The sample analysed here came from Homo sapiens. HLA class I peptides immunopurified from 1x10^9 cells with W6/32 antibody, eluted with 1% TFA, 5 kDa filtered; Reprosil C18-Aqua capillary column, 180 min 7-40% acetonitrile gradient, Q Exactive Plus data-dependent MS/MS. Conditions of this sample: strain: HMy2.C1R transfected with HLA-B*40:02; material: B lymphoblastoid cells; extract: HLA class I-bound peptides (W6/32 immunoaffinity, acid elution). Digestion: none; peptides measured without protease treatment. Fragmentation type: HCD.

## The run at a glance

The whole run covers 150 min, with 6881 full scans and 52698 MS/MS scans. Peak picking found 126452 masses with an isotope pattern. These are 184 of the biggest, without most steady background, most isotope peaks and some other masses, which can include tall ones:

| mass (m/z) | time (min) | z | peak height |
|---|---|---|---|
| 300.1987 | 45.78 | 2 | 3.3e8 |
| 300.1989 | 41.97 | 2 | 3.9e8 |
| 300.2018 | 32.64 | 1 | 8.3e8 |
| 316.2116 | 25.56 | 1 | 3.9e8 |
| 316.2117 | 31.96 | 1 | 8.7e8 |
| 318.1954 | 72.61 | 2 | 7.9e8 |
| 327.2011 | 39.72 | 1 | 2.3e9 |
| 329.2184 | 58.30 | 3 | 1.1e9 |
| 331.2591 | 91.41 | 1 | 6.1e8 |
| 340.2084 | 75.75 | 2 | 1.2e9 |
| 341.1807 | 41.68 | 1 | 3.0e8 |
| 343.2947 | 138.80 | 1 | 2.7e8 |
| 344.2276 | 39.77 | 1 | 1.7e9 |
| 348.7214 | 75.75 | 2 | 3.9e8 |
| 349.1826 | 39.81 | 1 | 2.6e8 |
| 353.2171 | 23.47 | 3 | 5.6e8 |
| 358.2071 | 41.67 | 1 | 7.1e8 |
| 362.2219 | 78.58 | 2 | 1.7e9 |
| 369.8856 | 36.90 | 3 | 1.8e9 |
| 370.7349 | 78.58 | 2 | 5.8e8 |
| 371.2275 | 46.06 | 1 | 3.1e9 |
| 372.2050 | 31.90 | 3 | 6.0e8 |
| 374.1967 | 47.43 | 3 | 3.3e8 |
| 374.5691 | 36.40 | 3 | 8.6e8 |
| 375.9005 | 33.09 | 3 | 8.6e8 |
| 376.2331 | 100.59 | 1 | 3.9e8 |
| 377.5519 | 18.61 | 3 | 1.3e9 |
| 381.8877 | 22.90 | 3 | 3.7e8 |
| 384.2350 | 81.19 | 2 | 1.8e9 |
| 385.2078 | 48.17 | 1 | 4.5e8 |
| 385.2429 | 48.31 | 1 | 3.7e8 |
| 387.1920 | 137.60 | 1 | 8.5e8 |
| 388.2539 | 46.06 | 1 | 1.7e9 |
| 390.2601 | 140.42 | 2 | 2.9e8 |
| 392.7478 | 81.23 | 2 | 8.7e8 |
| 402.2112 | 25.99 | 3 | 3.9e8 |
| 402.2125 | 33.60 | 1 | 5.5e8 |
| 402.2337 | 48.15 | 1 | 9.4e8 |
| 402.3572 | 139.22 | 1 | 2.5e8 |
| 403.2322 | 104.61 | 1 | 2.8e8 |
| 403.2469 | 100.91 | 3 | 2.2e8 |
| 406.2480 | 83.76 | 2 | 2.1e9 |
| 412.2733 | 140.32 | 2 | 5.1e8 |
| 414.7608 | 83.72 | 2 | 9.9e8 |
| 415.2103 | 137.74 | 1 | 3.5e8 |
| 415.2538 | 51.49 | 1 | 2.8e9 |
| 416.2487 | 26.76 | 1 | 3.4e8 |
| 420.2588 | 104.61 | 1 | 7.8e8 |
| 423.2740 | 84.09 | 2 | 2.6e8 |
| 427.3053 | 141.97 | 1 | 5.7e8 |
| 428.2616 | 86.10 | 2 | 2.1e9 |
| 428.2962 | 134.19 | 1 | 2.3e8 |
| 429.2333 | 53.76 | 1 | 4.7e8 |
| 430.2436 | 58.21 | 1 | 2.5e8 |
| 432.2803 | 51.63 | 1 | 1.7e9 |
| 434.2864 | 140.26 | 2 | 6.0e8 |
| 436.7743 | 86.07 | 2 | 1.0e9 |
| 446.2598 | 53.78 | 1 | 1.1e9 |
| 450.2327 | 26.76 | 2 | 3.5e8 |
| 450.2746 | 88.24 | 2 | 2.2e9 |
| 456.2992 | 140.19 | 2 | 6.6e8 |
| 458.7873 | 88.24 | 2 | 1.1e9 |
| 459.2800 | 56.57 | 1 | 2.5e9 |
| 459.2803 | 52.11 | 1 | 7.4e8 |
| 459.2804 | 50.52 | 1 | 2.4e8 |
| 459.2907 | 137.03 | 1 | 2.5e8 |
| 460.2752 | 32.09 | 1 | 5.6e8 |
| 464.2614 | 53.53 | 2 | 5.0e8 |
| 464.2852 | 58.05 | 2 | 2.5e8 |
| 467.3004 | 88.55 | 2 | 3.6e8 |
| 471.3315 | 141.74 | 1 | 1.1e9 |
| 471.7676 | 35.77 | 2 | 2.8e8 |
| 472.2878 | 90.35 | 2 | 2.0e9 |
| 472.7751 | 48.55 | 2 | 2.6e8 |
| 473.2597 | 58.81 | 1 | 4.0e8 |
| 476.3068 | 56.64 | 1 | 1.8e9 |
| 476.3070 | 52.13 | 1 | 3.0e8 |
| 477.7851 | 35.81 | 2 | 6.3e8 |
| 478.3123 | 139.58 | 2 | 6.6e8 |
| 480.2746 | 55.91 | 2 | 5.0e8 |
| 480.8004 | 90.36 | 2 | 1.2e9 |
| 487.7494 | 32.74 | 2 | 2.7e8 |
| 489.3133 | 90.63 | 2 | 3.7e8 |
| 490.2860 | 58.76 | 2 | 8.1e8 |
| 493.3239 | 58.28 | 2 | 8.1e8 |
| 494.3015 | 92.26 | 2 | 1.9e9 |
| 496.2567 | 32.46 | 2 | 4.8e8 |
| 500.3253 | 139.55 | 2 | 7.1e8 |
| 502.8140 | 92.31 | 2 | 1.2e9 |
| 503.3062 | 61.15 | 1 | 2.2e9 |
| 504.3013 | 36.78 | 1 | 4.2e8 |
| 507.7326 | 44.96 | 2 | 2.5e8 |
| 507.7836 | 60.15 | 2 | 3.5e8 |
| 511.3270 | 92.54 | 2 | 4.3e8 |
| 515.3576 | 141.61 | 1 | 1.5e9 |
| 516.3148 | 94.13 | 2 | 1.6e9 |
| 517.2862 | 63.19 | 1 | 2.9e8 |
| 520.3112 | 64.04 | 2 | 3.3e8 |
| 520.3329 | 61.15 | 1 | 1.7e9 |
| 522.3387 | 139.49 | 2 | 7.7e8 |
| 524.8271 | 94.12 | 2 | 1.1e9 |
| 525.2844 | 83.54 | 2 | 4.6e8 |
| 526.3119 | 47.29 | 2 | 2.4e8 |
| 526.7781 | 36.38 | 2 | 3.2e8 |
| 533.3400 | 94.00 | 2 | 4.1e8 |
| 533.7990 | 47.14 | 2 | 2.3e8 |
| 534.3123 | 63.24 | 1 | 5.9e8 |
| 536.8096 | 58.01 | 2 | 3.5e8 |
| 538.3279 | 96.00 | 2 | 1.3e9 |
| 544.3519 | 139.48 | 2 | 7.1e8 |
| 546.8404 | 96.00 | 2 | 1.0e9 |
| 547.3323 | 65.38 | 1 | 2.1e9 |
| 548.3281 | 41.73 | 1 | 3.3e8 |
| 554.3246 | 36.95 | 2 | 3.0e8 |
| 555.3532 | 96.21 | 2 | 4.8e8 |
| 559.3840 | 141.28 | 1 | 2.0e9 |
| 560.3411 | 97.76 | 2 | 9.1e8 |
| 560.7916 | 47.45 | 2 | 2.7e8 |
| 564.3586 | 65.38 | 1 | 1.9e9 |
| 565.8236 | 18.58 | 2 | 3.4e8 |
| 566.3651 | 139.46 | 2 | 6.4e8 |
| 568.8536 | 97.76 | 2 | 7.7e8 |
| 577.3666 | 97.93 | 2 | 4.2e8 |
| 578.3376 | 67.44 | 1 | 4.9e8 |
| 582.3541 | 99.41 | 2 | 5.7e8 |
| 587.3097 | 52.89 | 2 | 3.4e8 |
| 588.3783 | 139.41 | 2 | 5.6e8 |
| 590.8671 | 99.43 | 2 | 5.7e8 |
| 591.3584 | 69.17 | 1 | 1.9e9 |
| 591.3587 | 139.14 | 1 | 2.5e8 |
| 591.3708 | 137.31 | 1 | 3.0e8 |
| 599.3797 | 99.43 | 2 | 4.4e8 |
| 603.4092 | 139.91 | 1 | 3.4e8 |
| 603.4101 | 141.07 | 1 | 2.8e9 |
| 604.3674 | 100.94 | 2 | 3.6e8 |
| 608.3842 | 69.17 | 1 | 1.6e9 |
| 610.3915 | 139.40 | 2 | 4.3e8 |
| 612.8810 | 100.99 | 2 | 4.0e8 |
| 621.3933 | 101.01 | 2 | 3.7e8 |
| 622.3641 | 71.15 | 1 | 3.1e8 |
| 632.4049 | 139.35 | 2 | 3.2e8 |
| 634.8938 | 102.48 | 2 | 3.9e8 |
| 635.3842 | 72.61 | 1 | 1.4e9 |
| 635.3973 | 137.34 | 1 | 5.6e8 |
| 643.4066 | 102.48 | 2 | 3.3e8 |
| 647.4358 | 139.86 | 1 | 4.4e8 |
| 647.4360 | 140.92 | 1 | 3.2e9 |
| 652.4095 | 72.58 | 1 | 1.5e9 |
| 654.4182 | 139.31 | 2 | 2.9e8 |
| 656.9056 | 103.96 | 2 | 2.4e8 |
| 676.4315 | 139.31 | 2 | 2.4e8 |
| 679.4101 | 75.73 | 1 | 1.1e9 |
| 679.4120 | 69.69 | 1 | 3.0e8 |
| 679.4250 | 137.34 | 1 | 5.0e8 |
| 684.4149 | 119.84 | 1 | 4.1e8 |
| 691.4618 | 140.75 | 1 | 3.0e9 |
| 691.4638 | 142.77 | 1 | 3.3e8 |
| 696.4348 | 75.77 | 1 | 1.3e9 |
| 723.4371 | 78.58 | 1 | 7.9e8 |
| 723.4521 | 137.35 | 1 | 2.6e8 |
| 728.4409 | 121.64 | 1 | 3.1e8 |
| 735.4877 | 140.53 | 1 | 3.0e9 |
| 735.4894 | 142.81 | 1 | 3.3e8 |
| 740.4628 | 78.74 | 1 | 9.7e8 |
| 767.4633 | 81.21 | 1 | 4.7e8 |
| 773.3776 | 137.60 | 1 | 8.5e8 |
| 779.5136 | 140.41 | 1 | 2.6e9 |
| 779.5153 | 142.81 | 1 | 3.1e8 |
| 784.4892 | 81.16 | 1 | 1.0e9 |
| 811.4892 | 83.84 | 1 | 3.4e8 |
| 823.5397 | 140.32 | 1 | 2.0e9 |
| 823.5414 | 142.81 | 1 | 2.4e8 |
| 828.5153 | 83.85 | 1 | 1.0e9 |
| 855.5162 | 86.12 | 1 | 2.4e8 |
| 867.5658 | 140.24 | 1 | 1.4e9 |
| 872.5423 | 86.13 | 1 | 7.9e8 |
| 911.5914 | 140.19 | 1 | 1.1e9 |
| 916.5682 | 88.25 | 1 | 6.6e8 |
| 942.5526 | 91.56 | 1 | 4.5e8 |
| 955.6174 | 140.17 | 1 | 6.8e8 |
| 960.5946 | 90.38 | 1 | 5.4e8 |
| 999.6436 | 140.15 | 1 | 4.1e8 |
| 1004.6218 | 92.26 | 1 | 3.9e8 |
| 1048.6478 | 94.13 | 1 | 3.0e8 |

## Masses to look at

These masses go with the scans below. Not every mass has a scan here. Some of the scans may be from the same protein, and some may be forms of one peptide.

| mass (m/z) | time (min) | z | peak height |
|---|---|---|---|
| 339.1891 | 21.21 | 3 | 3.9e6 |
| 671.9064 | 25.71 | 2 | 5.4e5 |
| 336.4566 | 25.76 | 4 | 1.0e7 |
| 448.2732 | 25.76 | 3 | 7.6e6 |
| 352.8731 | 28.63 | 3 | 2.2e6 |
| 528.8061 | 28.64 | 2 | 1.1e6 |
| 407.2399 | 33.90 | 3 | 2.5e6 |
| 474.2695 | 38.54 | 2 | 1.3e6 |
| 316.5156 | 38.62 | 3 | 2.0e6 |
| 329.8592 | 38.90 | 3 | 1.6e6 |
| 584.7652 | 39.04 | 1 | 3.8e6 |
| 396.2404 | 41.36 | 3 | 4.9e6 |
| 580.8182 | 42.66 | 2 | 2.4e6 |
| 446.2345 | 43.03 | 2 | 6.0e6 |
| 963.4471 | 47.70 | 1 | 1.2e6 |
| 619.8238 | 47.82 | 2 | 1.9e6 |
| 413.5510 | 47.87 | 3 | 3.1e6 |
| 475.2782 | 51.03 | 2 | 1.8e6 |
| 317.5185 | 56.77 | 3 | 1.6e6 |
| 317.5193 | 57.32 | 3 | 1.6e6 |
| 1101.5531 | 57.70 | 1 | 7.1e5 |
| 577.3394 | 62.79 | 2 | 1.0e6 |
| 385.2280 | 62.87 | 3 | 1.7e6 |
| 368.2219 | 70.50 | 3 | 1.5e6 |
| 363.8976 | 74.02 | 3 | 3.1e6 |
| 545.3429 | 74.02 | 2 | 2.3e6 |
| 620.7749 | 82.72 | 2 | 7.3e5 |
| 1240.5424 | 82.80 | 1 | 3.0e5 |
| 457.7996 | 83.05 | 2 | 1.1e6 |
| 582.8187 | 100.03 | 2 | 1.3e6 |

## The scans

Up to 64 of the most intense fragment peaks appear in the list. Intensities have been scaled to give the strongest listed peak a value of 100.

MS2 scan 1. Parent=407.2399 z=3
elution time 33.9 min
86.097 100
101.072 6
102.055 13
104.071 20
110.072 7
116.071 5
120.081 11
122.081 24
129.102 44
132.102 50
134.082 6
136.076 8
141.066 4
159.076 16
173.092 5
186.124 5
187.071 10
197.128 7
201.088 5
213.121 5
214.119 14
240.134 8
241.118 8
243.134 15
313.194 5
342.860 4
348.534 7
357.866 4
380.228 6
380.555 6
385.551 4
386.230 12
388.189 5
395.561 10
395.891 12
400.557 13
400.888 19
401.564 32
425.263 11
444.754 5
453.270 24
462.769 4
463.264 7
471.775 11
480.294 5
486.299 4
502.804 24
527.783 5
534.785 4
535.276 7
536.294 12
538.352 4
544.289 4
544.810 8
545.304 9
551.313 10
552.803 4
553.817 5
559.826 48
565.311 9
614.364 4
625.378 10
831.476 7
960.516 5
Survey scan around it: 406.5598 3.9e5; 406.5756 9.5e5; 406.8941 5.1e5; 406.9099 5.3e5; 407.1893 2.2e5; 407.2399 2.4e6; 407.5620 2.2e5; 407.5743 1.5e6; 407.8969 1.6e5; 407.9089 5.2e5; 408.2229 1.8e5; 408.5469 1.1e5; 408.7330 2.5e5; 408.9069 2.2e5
Labelled peaks: 132.102 is y1, 480.294 is b8^2+, 544.810 is b9^2+, 243.134 is y2-H2O, 240.134 is b2-H2O, 241.118 is b2-NH3, 388.189 is b3-NH3, 471.775 is b8-NH3^2+, 536.294 is b9-NH3^2+, 401.564 is precursor-NH3^3+, 86.097 is immonium L/I, 101.072 is immonium Q, 102.055 is immonium E, 120.081 is immonium F
ID: KEFAKKVQEL (prob. 60%); else something unlisted (prob. 40%)
Protein: Exocyst complex component 5 (EXOC5, O00471), if the peptide is right

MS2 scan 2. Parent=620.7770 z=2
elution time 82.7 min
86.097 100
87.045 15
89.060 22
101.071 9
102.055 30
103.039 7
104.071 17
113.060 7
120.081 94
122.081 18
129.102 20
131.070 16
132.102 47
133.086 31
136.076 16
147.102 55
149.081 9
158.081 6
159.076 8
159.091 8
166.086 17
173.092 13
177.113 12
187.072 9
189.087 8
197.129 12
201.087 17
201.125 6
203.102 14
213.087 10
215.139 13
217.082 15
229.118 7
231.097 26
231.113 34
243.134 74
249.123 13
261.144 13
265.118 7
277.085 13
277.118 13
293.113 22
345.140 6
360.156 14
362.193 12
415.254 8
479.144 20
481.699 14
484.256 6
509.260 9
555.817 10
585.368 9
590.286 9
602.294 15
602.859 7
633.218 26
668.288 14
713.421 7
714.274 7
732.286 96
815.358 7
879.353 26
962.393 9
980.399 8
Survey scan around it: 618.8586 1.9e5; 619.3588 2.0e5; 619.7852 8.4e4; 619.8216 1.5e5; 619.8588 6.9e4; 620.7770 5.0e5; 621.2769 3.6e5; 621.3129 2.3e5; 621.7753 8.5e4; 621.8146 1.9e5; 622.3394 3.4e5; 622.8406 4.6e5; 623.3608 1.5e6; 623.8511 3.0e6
Labelled peaks: 132.102 is y1, 261.144 is y2, 362.193 is y3, 509.260 is y4, 277.085 is b2, 479.144 is b4, 633.218 is b6, 732.286 is b7, 879.353 is b8, 980.399 is b9, 243.134 is y2-H2O, 213.087 is b2-CH4SO, 668.288 is b7-CH4SO, 714.274 is b7-H2O, 815.358 is b8-CH4SO, 962.393 is b9-H2O, 189.087 is internal-ES-CO, 203.102 is internal-TE-CO, 217.082 is internal-ES, 231.097 is internal-TE, 231.113 is internal-FT-H2O, 249.123 is internal-FT, 86.097 is immonium L/I, 102.055 is immonium E, 120.081 is immonium F
ID: M[+15.9949]ESDPGVFTEL (prob. 99%)
Protein: Ubiquitin carboxyl-terminal hydrolase isozyme L5 (UCHL5, Q9Y5K5)

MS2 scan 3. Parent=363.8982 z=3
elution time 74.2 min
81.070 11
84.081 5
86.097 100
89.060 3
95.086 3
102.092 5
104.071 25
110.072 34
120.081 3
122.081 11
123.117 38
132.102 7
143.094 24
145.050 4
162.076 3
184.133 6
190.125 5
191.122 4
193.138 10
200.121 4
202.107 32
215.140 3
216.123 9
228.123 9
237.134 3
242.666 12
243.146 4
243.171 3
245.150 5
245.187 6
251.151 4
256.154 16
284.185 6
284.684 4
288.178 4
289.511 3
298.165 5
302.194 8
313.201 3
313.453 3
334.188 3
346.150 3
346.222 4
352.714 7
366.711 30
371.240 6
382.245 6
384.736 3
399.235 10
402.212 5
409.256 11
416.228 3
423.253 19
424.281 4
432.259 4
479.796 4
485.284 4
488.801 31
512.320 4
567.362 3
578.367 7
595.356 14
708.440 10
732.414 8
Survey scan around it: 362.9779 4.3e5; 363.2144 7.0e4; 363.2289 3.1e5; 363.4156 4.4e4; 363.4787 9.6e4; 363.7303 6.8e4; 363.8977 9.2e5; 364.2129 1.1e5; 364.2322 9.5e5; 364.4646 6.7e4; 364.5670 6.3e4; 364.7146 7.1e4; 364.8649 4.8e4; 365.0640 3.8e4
Labelled peaks: 132.102 is y1, 245.187 is y2, 382.245 is y3, 578.367 is y5, 424.281 is y7^2+, 488.801 is y8^2+, 399.235 is b3, 200.121 is b3^2+, 512.320 is b4, 708.440 is b6, 423.253 is b7^2+, 479.796 is b8^2+, 215.140 is a2, 371.240 is a3, 334.188 is internal-PVH, 86.097 is immonium L/I, 110.072 is immonium H
ID: LERLPVHLL (prob. 99%)
Protein: T-cell activation Rho GTPase-activating protein (TAGAP, Q8N103)

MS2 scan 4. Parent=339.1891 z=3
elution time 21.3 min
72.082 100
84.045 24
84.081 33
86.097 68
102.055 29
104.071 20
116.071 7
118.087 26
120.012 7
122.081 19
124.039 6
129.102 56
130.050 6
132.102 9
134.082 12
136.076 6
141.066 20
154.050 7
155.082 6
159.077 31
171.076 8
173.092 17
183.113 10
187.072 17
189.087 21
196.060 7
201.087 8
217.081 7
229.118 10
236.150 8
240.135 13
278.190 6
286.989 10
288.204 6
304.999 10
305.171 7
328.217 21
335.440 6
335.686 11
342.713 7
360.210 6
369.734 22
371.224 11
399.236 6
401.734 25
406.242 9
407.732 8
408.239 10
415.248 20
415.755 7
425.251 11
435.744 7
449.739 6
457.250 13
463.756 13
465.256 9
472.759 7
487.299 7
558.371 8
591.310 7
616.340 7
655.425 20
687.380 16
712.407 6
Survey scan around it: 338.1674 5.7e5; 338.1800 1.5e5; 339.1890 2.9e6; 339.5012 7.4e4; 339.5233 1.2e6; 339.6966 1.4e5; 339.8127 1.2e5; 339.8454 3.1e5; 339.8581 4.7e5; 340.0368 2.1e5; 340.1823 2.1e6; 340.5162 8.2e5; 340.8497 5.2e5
Labelled peaks: 132.102 is y1, 288.204 is y2, 487.299 is y4, 616.340 is y5, 687.380 is y6, 408.239 is y7^2+, 472.759 is y8^2+, 201.087 is b2, 399.236 is y3-NH3, 463.756 is y8-H2O^2+, 173.092 is a2, 84.045 is immonium E-H2O, 84.081 is immonium K-NH3, 86.097 is immonium L/I, 102.055 is immonium E
ID: AEKAEAQRL (prob. 99%)
Protein: Guanylate-binding protein 5 (GBP5, Q96PP8)

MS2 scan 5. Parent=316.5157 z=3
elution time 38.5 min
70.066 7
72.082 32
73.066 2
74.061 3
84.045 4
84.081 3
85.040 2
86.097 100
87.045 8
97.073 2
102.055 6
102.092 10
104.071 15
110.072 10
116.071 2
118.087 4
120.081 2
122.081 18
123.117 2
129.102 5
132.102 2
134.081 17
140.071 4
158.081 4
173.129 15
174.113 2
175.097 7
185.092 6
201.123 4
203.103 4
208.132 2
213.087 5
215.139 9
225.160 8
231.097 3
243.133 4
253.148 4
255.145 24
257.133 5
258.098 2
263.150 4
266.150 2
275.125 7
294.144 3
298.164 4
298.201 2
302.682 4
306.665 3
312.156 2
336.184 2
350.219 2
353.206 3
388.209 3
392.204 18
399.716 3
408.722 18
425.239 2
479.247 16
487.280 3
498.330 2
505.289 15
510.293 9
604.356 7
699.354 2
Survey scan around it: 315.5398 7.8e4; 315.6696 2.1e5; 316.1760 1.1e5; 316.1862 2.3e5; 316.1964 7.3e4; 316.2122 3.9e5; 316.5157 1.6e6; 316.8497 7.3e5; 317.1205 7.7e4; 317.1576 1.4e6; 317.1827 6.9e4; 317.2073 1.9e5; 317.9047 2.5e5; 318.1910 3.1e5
Labelled peaks: 118.087 is y1, 255.145 is y2, 392.204 is y3, 505.289 is y4, 253.148 is y4^2+, 604.356 is y5, 302.682 is y5^2+, 353.206 is y6^2+, 243.133 is b2, 487.280 is y4-H2O, 408.722 is y7-H2O^2+, 425.239 is b4-H2O, 215.139 is a2, 173.129 is internal-TV-CO, 201.123 is internal-TV, 203.103 is internal-ET-CO, 213.087 is internal-ET-H2O, 231.097 is internal-ET, 275.125 is internal-HH, 350.219 is internal-VIH, 388.209 is internal-IHH, 72.082 is immonium V, 74.061 is immonium T, 84.045 is immonium E-H2O, 86.097 is immonium L/I, 102.055 is immonium E, 110.072 is immonium H
ID: LETVIHHV (prob. 99%)
Protein: Phospholipase ABHD3 (ABHD3, Q8WU67)

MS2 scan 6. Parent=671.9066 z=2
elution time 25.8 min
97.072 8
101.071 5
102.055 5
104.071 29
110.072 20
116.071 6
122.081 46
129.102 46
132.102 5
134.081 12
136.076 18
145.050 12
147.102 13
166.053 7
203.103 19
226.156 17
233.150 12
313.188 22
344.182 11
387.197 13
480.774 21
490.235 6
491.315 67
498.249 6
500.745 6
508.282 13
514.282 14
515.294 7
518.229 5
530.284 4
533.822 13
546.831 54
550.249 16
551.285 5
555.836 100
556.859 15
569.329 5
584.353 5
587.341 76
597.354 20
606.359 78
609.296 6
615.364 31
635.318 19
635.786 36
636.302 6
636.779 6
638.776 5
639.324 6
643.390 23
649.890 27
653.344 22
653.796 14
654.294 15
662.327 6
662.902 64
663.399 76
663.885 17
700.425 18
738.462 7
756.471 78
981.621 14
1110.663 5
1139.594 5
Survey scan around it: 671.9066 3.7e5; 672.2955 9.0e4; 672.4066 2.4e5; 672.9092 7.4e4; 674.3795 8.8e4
Labelled peaks: 132.102 is y1, 233.150 is y2, 587.341 is y5, 700.425 is y6, 556.859 is y9^2+, 387.197 is b3, 515.294 is b4, 643.390 is b5, 756.471 is b6, 981.621 is b8, 491.315 is b8^2+, 1110.663 is b9, 555.836 is b9^2+, 606.359 is b10^2+, 344.182 is y3-H2O, 569.329 is y5-H2O, 738.462 is b6-H2O, 546.831 is b9-H2O^2+, 597.354 is b10-H2O^2+, 203.103 is a2, 662.902 is precursor-H2O^2+, 663.399 is precursor-NH3^2+, 226.156 is internal-PK, 102.055 is immonium E
ID: TERKKLPKETL (prob. 99%)
Protein: Coatomer subunit alpha (COPA, P53621)

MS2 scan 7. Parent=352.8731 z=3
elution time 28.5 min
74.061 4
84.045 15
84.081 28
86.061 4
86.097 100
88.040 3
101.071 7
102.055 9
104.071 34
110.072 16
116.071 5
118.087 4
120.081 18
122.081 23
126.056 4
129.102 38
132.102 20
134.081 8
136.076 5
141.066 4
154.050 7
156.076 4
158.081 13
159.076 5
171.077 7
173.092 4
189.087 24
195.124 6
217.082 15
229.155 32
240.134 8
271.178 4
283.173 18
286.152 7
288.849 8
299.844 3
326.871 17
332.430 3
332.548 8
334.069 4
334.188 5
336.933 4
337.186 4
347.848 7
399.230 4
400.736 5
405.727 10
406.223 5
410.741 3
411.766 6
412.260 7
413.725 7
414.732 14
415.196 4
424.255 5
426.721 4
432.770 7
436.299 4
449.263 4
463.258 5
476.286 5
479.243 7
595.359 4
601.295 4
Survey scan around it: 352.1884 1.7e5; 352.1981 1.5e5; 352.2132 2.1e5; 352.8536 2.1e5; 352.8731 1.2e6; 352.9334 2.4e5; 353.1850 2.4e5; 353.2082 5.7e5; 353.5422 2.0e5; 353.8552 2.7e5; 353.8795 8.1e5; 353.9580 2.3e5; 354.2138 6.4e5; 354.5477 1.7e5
Labelled peaks: 132.102 is y1, 229.155 is y2, 217.082 is b2, 601.295 is b5, 414.732 is b7^2+, 463.258 is b8^2+, 412.260 is y7-NH3^2+, 476.286 is y8-H2O^2+, 405.727 is b7-H2O^2+, 406.223 is b7-NH3^2+, 189.087 is a2, 84.045 is immonium E-H2O, 84.081 is immonium K-NH3, 86.097 is immonium L/I, 101.071 is immonium Q, 102.055 is immonium E
ID: SEQKQKVPL (prob. 90%)
Protein: ATPase MORC2 (MORC2, Q9Y6X9)

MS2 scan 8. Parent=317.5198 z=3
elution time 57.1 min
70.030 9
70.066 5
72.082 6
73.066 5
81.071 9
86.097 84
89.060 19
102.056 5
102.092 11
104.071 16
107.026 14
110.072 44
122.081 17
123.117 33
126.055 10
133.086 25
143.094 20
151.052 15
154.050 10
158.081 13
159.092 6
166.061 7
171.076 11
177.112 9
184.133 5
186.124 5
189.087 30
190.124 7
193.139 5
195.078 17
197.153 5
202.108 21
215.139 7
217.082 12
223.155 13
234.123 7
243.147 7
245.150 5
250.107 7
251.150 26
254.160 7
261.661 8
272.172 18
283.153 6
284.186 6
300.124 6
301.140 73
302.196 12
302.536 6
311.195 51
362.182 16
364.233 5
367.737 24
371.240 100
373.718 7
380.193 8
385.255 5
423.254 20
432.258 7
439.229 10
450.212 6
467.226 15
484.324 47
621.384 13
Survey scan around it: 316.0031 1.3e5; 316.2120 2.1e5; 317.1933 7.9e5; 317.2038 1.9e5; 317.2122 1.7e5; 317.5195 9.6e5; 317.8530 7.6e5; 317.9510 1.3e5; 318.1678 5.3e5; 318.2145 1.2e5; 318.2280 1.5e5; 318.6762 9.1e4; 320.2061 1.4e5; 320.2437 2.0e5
Labelled peaks: 371.240 is y3, 186.124 is y3^2+, 484.324 is y4, 621.384 is y5, 311.195 is y5^2+, 367.737 is y6^2+, 432.258 is y7^2+, 217.082 is b2, 467.226 is b4, 423.254 is y7-H2O^2+, 189.087 is a2, 439.229 is a4, 223.155 is internal-LH-CO, 251.150 is internal-LH, 254.160 is internal-PR, 362.182 is internal-ELH-H2O, 364.233 is internal-LHL, 380.193 is internal-ELH, 70.066 is immonium P, 72.082 is immonium V, 86.097 is immonium L/I, 102.056 is immonium E, 110.072 is immonium H
ID: SELHLPRV (prob. 85%); else SELHIPRV (prob. 15%)
Protein: Ubiquitin carboxyl-terminal hydrolase 42 (USP42, Q9H9J4) (or a close relative)

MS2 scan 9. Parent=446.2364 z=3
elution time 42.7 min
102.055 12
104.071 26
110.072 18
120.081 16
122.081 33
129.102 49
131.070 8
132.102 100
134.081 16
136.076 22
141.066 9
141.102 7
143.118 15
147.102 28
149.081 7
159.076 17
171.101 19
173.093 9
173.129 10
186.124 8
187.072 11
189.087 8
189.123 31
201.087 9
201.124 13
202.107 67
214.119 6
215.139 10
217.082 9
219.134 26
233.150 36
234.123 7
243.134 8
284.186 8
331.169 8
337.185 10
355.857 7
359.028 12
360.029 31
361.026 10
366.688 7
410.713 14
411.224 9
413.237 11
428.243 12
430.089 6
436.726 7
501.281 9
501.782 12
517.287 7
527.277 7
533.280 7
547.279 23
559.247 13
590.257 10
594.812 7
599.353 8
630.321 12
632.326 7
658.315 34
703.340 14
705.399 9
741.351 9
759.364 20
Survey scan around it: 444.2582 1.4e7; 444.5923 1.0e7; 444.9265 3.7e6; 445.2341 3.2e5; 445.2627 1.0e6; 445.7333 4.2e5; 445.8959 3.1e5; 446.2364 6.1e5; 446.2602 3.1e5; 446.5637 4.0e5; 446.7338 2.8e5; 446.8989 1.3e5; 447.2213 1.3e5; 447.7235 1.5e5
Labelled peaks: no ion series assigned
ID: no peptide assigned

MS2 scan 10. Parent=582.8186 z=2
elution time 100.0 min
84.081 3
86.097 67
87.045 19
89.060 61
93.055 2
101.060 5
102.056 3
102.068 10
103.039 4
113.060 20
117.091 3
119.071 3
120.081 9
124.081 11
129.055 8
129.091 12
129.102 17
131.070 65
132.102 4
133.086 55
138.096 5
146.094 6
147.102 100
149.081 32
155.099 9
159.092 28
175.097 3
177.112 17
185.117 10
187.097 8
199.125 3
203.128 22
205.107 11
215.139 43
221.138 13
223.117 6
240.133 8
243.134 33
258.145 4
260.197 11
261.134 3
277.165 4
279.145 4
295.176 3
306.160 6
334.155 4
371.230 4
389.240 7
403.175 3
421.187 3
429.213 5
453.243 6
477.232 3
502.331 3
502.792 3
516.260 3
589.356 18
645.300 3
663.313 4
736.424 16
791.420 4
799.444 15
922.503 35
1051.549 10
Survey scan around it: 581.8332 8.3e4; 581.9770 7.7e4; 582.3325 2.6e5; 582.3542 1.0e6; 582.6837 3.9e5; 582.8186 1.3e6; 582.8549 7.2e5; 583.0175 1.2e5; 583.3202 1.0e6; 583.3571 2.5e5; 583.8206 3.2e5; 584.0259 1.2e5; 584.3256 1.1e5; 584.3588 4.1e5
Labelled peaks: 132.102 is y1, 260.197 is y2, 389.240 is y3, 589.356 is y5, 736.424 is y6, 922.503 is y7, 1051.549 is y8, 243.134 is b2, 429.213 is b3, 663.313 is b5, 371.230 is y3-H2O, 453.243 is y7-NH3^2+, 645.300 is b5-H2O, 215.139 is a2, 403.175 is internal-WFS-H2O, 421.187 is internal-WFS, 477.232 is internal-FSIE, 84.081 is immonium K-NH3, 86.097 is immonium L/I, 102.056 is immonium E, 120.081 is immonium F, 159.092 is immonium W
ID: IEWFSIEKL (prob. 99%)
Protein: m7GpppN-mRNA hydrolase (DCP2, Q8IU60)

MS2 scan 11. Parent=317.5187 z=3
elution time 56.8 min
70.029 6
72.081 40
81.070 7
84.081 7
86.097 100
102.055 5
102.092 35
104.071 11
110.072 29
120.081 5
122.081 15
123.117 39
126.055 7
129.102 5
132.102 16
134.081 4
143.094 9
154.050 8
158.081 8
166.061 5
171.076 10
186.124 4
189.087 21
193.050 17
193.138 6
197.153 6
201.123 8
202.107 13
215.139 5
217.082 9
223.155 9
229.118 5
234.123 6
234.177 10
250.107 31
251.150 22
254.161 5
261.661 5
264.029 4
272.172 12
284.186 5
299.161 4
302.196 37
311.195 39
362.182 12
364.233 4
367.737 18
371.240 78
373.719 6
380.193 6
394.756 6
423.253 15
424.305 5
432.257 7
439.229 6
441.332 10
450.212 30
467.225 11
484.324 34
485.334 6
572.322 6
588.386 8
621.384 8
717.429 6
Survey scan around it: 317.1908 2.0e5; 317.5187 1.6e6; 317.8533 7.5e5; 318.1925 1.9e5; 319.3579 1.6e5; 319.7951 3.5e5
Same precursor as scan 8 and at about the same time. The peaks in common include that scan's b4, y3, y3^2+, y4, y5, y5^2+, y6^2+ and y7^2+.
Labelled peaks: 371.240 is y3, 186.124 is y3^2+, 484.324 is y4, 621.384 is y5, 311.195 is y5^2+, 367.737 is y6^2+, 432.257 is y7^2+, 217.082 is b2, 467.225 is b4, 423.253 is y7-H2O^2+, 189.087 is a2, 439.229 is a4, 223.155 is internal-LH-CO, 251.150 is internal-LH, 254.161 is internal-PR, 362.182 is internal-ELH-H2O, 364.233 is internal-LHL, 380.193 is internal-ELH, 72.081 is immonium V, 86.097 is immonium L/I, 102.055 is immonium E, 110.072 is immonium H
ID: SELHLPRV (prob. 85%); else SELHIPRV (prob. 15%)
Protein: Ubiquitin carboxyl-terminal hydrolase 42 (USP42, Q9H9J4) (or a close relative)

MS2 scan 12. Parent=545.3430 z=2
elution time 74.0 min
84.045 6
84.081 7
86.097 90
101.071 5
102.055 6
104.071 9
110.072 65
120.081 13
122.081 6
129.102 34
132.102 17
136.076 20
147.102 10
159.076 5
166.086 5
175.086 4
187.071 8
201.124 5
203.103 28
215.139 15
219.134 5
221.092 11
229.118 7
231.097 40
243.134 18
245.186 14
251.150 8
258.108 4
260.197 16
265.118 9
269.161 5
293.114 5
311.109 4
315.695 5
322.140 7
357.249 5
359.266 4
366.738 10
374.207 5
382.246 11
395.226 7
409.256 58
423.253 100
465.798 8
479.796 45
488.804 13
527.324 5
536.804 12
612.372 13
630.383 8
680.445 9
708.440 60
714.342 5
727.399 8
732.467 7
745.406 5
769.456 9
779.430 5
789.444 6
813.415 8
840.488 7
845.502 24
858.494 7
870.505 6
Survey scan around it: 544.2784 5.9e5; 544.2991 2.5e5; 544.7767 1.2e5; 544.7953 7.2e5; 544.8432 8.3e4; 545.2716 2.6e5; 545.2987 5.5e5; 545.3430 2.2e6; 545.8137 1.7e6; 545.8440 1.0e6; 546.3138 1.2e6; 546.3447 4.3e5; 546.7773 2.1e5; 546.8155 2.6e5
The same neutral mass as scan 3, at another charge and at about the same time. Shared peaks include that scan's b6, b7^2+, b8^2+, y1, y2, y3 and y8^2+.
Labelled peaks: 132.102 is y1, 245.186 is y2, 382.246 is y3, 488.804 is y8^2+, 243.134 is b2, 708.440 is b6, 845.502 is b7, 423.253 is b7^2+, 479.796 is b8^2+, 215.139 is a2, 680.445 is a6, 251.150 is internal-HL, 84.045 is immonium E-H2O, 86.097 is immonium L/I, 102.055 is immonium E, 110.072 is immonium H
ID: LERLPVHLL (prob. 99%)
Protein: T-cell activation Rho GTPase-activating protein (TAGAP, Q8N103)

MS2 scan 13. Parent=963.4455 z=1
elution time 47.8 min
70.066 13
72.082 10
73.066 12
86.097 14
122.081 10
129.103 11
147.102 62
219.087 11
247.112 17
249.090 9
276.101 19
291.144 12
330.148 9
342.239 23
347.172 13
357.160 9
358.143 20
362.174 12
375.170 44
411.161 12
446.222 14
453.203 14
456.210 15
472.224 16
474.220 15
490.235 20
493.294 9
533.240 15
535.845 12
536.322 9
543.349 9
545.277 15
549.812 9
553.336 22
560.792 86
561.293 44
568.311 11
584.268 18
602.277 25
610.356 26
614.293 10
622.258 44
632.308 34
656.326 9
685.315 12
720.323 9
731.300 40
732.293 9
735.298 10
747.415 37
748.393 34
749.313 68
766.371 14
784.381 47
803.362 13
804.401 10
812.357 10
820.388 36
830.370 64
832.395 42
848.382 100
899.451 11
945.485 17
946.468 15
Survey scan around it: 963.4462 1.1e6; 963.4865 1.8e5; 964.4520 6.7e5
Labelled peaks: 362.174 is y3, 490.235 is y4, 474.220 is b5, 602.277 is b6, 749.313 is b7, 848.382 is b8, 472.224 is y4-H2O, 456.210 is b5-H2O, 584.268 is b6-H2O, 685.315 is b7-CH4SO, 731.300 is b7-H2O, 732.293 is b7-NH3, 784.381 is b8-CH4SO, 830.370 is b8-H2O, 446.222 is a5, 820.388 is a8, 899.451 is precursor-CH4SO, 375.170 is internal-QM[+15.9949]V, 70.066 is immonium P, 72.082 is immonium V, 86.097 is immonium L/I
ID: SESGIQM[+15.9949]VP (prob. 99%)
Protein: Exosome complex component CSL4 (EXOSC1, Q9Y3B2)

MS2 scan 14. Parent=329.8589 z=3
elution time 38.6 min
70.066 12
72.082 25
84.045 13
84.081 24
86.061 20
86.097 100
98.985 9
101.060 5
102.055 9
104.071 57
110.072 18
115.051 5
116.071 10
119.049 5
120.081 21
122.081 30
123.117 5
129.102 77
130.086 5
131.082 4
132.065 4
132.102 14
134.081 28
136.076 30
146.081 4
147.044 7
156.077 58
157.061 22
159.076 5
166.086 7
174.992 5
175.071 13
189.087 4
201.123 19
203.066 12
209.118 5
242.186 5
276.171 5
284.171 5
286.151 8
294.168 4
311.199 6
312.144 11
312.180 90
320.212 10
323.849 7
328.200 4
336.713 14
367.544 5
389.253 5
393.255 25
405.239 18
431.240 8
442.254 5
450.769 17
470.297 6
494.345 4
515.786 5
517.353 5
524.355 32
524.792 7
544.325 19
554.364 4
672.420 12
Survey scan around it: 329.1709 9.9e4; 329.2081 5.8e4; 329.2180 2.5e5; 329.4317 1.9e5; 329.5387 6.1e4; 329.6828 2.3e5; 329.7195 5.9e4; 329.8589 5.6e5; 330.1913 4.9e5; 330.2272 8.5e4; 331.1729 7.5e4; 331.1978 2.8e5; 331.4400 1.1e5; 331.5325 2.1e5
Labelled peaks: 156.077 is y1, 284.171 is y2, 431.240 is y3, 544.325 is y4, 672.420 is y5, 336.713 is y5^2+, 393.255 is y6^2+, 450.769 is y7^2+, 203.066 is b2, 328.200 is y5-NH3^2+, 442.254 is y7-NH3^2+, 175.071 is a2, 389.253 is internal-KLF, 470.297 is internal-DIKL, 517.353 is internal-KLFK, 84.081 is immonium K-NH3, 86.097 is immonium L/I, 110.072 is immonium H, 120.081 is immonium F
ID: SDIKLFKH (prob. 99%)
Protein: Serine palmitoyltransferase 1 (SPTLC1, O15269)

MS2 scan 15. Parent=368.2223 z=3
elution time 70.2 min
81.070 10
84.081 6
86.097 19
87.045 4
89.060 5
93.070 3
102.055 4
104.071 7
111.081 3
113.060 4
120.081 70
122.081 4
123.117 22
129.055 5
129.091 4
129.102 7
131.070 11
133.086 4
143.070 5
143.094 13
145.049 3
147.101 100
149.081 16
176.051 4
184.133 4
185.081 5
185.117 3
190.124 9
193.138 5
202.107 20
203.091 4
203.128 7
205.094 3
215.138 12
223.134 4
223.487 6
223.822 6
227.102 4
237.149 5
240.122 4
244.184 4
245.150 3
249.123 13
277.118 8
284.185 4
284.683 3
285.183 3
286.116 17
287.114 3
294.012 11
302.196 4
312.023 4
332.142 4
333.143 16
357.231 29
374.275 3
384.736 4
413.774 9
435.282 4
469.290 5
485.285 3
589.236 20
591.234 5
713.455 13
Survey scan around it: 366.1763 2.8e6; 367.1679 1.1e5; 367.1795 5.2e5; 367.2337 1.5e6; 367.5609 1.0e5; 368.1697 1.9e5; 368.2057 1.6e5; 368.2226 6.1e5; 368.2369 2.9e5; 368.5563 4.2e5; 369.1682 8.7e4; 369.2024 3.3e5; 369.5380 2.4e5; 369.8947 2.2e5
Labelled peaks: 374.275 is y3, 244.184 is y4^2+, 713.455 is y6, 357.231 is y6^2+, 413.774 is y7^2+, 277.118 is b2, 469.290 is y8-H2O^2+, 249.123 is a2, 84.081 is immonium K-NH3, 86.097 is immonium L/I, 102.055 is immonium E, 120.081 is immonium F
ID: FELPEIKKV (prob. 99%)
Protein: Piezo-type mechanosensitive ion channel component 2 (PIEZO2, Q9H5I5)

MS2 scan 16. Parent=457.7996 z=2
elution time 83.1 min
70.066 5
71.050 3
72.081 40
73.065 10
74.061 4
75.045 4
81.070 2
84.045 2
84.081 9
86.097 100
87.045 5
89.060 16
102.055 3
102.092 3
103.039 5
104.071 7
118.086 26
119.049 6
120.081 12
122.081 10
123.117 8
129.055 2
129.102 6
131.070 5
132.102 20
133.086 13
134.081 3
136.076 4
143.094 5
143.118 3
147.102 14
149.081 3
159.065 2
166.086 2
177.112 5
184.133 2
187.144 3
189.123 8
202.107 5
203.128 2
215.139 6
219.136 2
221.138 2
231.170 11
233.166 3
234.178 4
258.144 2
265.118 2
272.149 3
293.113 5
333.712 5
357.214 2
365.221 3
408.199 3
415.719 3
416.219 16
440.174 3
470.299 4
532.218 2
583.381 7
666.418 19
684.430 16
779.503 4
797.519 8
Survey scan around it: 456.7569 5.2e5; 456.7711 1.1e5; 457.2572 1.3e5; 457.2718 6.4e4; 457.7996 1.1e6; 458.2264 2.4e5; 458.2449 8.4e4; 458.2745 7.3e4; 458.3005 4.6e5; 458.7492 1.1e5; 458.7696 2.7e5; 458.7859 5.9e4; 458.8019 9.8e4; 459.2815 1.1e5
Labelled peaks: 118.086 is y1, 231.170 is y2, 258.144 is b2, 357.214 is b3, 470.299 is b4, 583.381 is b5, 684.430 is b6, 797.519 is b7, 666.418 is b6-H2O, 333.712 is b6-H2O^2+, 779.503 is b7-H2O, 187.144 is internal-LT-CO, 215.139 is internal-LT, 72.081 is immonium V, 74.061 is immonium T, 84.045 is immonium E-H2O, 84.081 is immonium K-NH3, 86.097 is immonium L/I, 102.055 is immonium E
ID: KEVLLTLV (prob. 99%)
Protein: Cyclin-F (CCNF, P41002)

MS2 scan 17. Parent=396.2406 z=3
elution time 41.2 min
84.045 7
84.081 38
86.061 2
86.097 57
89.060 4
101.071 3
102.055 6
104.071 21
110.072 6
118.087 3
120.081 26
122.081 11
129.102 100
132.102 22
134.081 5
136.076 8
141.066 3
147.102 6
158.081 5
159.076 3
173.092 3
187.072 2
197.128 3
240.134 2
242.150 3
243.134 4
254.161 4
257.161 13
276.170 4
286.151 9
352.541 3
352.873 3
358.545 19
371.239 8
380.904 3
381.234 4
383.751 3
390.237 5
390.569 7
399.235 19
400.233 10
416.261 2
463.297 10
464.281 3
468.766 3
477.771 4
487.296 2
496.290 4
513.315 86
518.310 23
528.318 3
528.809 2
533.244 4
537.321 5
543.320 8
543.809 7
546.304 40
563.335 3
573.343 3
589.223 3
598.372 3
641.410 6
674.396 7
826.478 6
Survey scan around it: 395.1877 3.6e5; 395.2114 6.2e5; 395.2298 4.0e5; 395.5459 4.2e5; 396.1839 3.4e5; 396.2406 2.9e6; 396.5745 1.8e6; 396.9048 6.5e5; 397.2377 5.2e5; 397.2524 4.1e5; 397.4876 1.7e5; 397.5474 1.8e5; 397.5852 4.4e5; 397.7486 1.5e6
Labelled peaks: 132.102 is y1, 416.261 is y3, 513.315 is y4, 257.161 is y4^2+, 641.410 is y5, 286.151 is b2, 399.235 is b3, 546.304 is b4, 674.396 is b5, 464.281 is b7^2+, 242.150 is y2-H2O, 243.134 is y2-NH3, 496.290 is y4-NH3, 371.239 is a3, 518.310 is a4, 390.237 is precursor-H2O^3+, 390.569 is precursor-NH3^3+, 254.161 is internal-PR, 276.170 is internal-FK, 84.045 is immonium E-H2O, 84.081 is immonium K-NH3, 86.097 is immonium L/I, 101.071 is immonium Q, 102.055 is immonium E, 120.081 is immonium F
ID: REIFKPRQL (prob. 99%)
Protein: Histone-lysine N-methyltransferase 2C (KMT2C, Q8NEZ4)

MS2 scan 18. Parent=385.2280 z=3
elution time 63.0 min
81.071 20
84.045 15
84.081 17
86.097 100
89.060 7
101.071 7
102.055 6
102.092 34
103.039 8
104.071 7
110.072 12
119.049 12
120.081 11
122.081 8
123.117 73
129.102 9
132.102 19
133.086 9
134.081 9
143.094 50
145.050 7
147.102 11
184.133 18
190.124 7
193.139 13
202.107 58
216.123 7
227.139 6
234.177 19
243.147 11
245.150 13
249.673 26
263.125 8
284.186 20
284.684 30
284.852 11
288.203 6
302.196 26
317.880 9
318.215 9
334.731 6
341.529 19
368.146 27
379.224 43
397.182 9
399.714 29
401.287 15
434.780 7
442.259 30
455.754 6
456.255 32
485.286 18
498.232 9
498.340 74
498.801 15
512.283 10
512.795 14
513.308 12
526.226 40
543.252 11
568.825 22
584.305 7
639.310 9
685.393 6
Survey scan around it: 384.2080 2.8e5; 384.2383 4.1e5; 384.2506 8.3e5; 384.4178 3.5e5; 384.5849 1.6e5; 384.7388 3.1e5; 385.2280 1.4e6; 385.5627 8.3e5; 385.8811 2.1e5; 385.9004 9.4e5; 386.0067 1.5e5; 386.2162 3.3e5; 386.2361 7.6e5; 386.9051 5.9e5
Labelled peaks: 132.102 is y1, 288.203 is y2, 401.287 is y3, 498.340 is y4, 249.673 is y4^2+, 513.308 is y8^2+, 543.252 is b4, 397.182 is b3-NH3, 526.226 is b4-NH3, 263.125 is b4-H2O^2+, 639.310 is b5-NH3, 101.071 is a1, 379.224 is precursor-H2O^3+, 84.045 is immonium E-H2O, 86.097 is immonium L/I, 102.055 is immonium E
ID: QERELPLRL (prob. 99%)
Protein: Bromo adjacent homology domain-containing 1 protein (BAHD1, Q8TBE0)

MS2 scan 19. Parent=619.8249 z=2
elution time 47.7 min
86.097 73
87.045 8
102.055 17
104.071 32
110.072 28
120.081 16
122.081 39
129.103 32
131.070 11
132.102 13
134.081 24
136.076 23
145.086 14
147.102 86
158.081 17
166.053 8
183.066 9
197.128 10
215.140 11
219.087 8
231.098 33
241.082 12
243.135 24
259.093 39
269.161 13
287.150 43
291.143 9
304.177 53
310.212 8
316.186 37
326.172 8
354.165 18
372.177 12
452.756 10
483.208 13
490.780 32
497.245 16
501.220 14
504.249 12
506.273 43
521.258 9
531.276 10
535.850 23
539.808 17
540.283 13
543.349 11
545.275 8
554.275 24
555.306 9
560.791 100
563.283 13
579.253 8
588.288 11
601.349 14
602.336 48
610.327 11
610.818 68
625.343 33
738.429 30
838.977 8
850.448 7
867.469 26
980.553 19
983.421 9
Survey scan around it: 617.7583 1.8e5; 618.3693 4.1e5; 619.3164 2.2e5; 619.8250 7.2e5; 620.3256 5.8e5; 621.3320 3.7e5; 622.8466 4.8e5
Labelled peaks: 132.102 is y1, 269.161 is y2, 497.245 is y4, 625.343 is y5, 738.429 is y6, 867.469 is y7, 980.553 is y8, 490.780 is y8^2+, 555.306 is y9^2+, 259.093 is b2, 372.177 is b3, 501.220 is b4, 554.275 is b9^2+, 850.448 is y7-NH3, 241.082 is b2-H2O, 354.165 is b3-H2O, 483.208 is b4-H2O, 545.275 is b9-H2O^2+, 102.055 is a1, 231.098 is a2, 610.818 is precursor-H2O^2+, 86.097 is immonium L/I, 110.072 is immonium H
ID: EELEIKNNHL (prob. 99%)
Protein: RalA-binding protein 1 (RALBP1, Q15311)

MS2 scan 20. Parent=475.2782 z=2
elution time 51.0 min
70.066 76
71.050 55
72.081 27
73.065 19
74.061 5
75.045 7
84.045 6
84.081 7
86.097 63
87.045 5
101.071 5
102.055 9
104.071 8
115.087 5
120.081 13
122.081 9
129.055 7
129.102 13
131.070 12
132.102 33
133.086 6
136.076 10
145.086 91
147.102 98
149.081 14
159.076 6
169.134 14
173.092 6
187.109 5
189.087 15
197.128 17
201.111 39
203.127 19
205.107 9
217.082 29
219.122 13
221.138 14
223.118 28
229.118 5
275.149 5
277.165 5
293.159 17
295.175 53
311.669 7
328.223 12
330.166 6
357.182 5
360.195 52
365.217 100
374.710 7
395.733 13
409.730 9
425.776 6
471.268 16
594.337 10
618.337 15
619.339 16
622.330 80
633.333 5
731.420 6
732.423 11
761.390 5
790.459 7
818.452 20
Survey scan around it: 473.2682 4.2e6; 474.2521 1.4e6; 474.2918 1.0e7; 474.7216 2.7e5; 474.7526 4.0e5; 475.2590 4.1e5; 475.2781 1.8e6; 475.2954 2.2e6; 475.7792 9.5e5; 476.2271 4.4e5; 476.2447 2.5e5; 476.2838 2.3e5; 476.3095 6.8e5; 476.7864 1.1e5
Labelled peaks: 132.102 is y1, 328.223 is y3, 622.330 is b6, 311.669 is b6^2+, 360.195 is b7^2+, 818.452 is b8, 409.730 is b8^2+, 173.092 is a2, 594.337 is a6, 790.459 is a8, 365.217 is internal-PAPV, 70.066 is immonium P, 72.081 is immonium V, 84.045 is immonium E-H2O, 86.097 is immonium L/I, 102.055 is immonium E
ID: AERPPAPVL (prob. 98%)
Protein: Ubiquitin carboxyl-terminal hydrolase 42 (USP42, Q9H9J4)

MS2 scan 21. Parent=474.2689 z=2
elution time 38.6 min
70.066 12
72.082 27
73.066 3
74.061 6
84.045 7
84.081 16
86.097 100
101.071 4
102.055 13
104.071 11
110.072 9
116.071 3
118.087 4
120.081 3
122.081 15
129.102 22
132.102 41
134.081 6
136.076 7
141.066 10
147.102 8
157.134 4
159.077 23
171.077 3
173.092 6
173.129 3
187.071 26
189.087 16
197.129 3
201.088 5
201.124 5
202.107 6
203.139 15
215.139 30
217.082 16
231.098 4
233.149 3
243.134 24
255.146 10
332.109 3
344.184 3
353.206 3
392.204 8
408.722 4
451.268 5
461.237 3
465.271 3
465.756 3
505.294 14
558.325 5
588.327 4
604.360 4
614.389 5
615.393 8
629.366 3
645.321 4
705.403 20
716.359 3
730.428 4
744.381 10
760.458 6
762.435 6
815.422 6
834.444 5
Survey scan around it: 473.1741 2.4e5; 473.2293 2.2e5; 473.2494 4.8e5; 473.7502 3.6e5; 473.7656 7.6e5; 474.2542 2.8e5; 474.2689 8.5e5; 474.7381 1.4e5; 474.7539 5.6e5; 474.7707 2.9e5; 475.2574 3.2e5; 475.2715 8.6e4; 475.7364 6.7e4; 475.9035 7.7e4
Same neutral mass as scan 5, at another charge and at about the same time. Recurring here: scan 5's b2, y1, y2, y3, y4, y5 and y6^2+.
Labelled peaks: 118.087 is y1, 255.146 is y2, 392.204 is y3, 505.294 is y4, 604.360 is y5, 705.403 is y6, 353.206 is y6^2+, 834.444 is y7, 243.134 is b2, 344.184 is b3, 408.722 is y7-H2O^2+, 215.139 is a2, 465.271 is precursor-H2O^2+, 465.756 is precursor-NH3^2+, 173.129 is internal-TV-CO, 201.124 is internal-TV, 231.098 is internal-ET, 451.268 is internal-TVIH, 72.082 is immonium V, 74.061 is immonium T, 84.045 is immonium E-H2O, 86.097 is immonium L/I, 102.055 is immonium E, 110.072 is immonium H
ID: LETVIHHV (prob. 99%)
Protein: Phospholipase ABHD3 (ABHD3, Q8WU67)

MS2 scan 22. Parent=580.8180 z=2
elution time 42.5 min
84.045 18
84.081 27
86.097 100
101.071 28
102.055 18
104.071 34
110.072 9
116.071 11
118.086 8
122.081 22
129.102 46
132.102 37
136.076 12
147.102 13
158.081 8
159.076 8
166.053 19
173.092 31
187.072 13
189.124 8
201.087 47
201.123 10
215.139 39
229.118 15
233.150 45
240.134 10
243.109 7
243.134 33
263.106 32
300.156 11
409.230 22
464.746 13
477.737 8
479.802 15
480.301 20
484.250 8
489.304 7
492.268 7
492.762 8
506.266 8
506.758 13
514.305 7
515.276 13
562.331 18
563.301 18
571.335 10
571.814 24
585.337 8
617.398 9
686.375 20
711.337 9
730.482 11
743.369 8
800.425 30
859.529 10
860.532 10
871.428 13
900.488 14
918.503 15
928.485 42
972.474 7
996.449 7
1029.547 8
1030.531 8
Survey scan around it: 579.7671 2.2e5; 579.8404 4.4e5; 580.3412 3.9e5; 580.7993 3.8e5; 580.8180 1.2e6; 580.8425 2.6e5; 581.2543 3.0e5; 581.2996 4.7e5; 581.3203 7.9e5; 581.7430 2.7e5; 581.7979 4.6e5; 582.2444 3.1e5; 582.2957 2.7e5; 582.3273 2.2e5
Labelled peaks: 132.102 is y1, 233.150 is y2, 918.503 is y8, 243.134 is b2, 585.337 is b5, 800.425 is b7, 928.485 is b8, 464.746 is b8^2+, 515.276 is b9^2+, 900.488 is y8-H2O, 506.266 is b9-H2O^2+, 506.758 is b9-NH3^2+, 215.139 is a2, 571.814 is precursor-H2O^2+, 201.123 is internal-VT, 243.109 is internal-NQ, 84.045 is immonium E-H2O, 86.097 is immonium L/I, 101.071 is immonium Q, 102.055 is immonium E
ID: LESRVTNQTL (prob. 99%)
Protein: T-cell activation Rho GTPase-activating protein (TAGAP, Q8N103)
Probably co-isolated: AEVELKKGATL (2+), giving 201.087 is b2, 300.156 is b3, 489.304 is y5, 617.398 is y6, 730.482 is y7, 859.529 is y8

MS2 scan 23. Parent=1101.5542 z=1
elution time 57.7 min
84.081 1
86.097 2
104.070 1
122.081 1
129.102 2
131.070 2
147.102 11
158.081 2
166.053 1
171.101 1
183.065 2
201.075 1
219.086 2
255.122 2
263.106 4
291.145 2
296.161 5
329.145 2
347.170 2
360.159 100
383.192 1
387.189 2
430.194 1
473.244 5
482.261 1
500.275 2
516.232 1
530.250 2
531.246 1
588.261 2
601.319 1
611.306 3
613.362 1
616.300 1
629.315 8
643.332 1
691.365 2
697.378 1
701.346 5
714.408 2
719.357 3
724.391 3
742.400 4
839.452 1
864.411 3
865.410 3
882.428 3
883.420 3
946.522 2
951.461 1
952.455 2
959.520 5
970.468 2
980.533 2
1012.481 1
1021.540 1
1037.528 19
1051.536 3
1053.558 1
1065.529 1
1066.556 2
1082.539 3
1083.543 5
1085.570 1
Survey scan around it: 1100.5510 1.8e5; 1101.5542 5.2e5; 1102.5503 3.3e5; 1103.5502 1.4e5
Labelled peaks: 166.053 is y1, 263.106 is y2, 360.159 is y3, 473.244 is y4, 701.346 is y6, 530.250 is b5, 629.315 is b6, 742.400 is b7, 839.452 is b8, 296.161 is y3-CH4SO, 611.306 is b6-H2O, 724.391 is b7-H2O, 601.319 is a6, 714.408 is a7, 1083.543 is precursor-H2O, 387.189 is internal-TGEV, 86.097 is immonium L/I
ID: LETGEVIPPM[+15.9949] (prob. 99%)
Protein: NADH dehydrogenase [ubiquinone] 1 beta subcomplex subunit 6 (NDUFB6, O95139)

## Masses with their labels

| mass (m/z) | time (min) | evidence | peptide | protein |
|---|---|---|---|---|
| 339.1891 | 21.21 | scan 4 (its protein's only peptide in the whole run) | AEKAEAQRL | GBP5 (rests on one peptide) |
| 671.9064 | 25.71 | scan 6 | TERKKLPKETL | COPA |
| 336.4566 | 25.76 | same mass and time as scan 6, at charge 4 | TERKKLPKETL | COPA |
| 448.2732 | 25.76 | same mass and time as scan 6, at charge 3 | TERKKLPKETL | COPA |
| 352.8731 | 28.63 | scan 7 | SEQKQKVPL | MORC2 |
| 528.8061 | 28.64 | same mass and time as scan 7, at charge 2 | SEQKQKVPL | MORC2 |
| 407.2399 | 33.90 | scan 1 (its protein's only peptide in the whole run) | KEFAKKVQEL (uncertain) | EXOC5, if the peptide is right (rests on one peptide) |
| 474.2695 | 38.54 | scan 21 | LETVIHHV | ABHD3 |
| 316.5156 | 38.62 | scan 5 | LETVIHHV | ABHD3 |
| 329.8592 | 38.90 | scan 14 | SDIKLFKH | SPTLC1 |
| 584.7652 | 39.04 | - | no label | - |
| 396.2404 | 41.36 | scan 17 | REIFKPRQL | KMT2C |
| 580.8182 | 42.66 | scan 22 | LESRVTNQTL | TAGAP |
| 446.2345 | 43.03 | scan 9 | no label | - |
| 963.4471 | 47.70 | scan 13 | SESGIQM[+15.9949]VP | EXOSC1 |
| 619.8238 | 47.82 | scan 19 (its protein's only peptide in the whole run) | EELEIKNNHL | RALBP1 (rests on one peptide) |
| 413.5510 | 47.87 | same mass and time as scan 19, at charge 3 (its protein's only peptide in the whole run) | EELEIKNNHL | RALBP1 (rests on one peptide) |
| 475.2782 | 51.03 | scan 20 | AERPPAPVL | USP42 |
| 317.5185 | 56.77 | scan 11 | SELHLPRV | USP42 (or a close relative) |
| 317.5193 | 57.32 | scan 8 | SELHLPRV | USP42 (or a close relative) |
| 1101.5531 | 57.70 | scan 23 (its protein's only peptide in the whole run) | LETGEVIPPM[+15.9949] | NDUFB6 (rests on one peptide) |
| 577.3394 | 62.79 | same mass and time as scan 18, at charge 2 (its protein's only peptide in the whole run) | QERELPLRL | BAHD1 (rests on one peptide) |
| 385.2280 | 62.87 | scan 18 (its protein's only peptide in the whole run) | QERELPLRL | BAHD1 (rests on one peptide) |
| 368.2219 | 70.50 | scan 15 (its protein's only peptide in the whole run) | FELPEIKKV | PIEZO2 (rests on one peptide) |
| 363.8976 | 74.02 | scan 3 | LERLPVHLL | TAGAP |
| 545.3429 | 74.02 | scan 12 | LERLPVHLL | TAGAP |
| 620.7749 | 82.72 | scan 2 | M[+15.9949]ESDPGVFTEL | UCHL5 |
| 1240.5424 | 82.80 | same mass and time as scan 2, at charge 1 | M[+15.9949]ESDPGVFTEL | UCHL5 |
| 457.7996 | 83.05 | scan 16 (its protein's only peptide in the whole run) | KEVLLTLV | CCNF (rests on one peptide) |
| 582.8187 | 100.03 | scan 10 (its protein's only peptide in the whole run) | IEWFSIEKL | DCP2 (rests on one peptide) |

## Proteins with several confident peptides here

- Scans 3, 12 and 22: 2 peptides of T-cell activation Rho GTPase-activating protein (TAGAP, Q8N103). These scans cover residues 146-154 and 388-397 of its 731 residues.
- Scans 8, 11 and 20: 2 peptides of Ubiquitin carboxyl-terminal hydrolase 42 (USP42, Q9H9J4). These scans cover residues 896-904 and 1254-1261 of its 1324 residues. 1 of the peptides could also come from a close relative.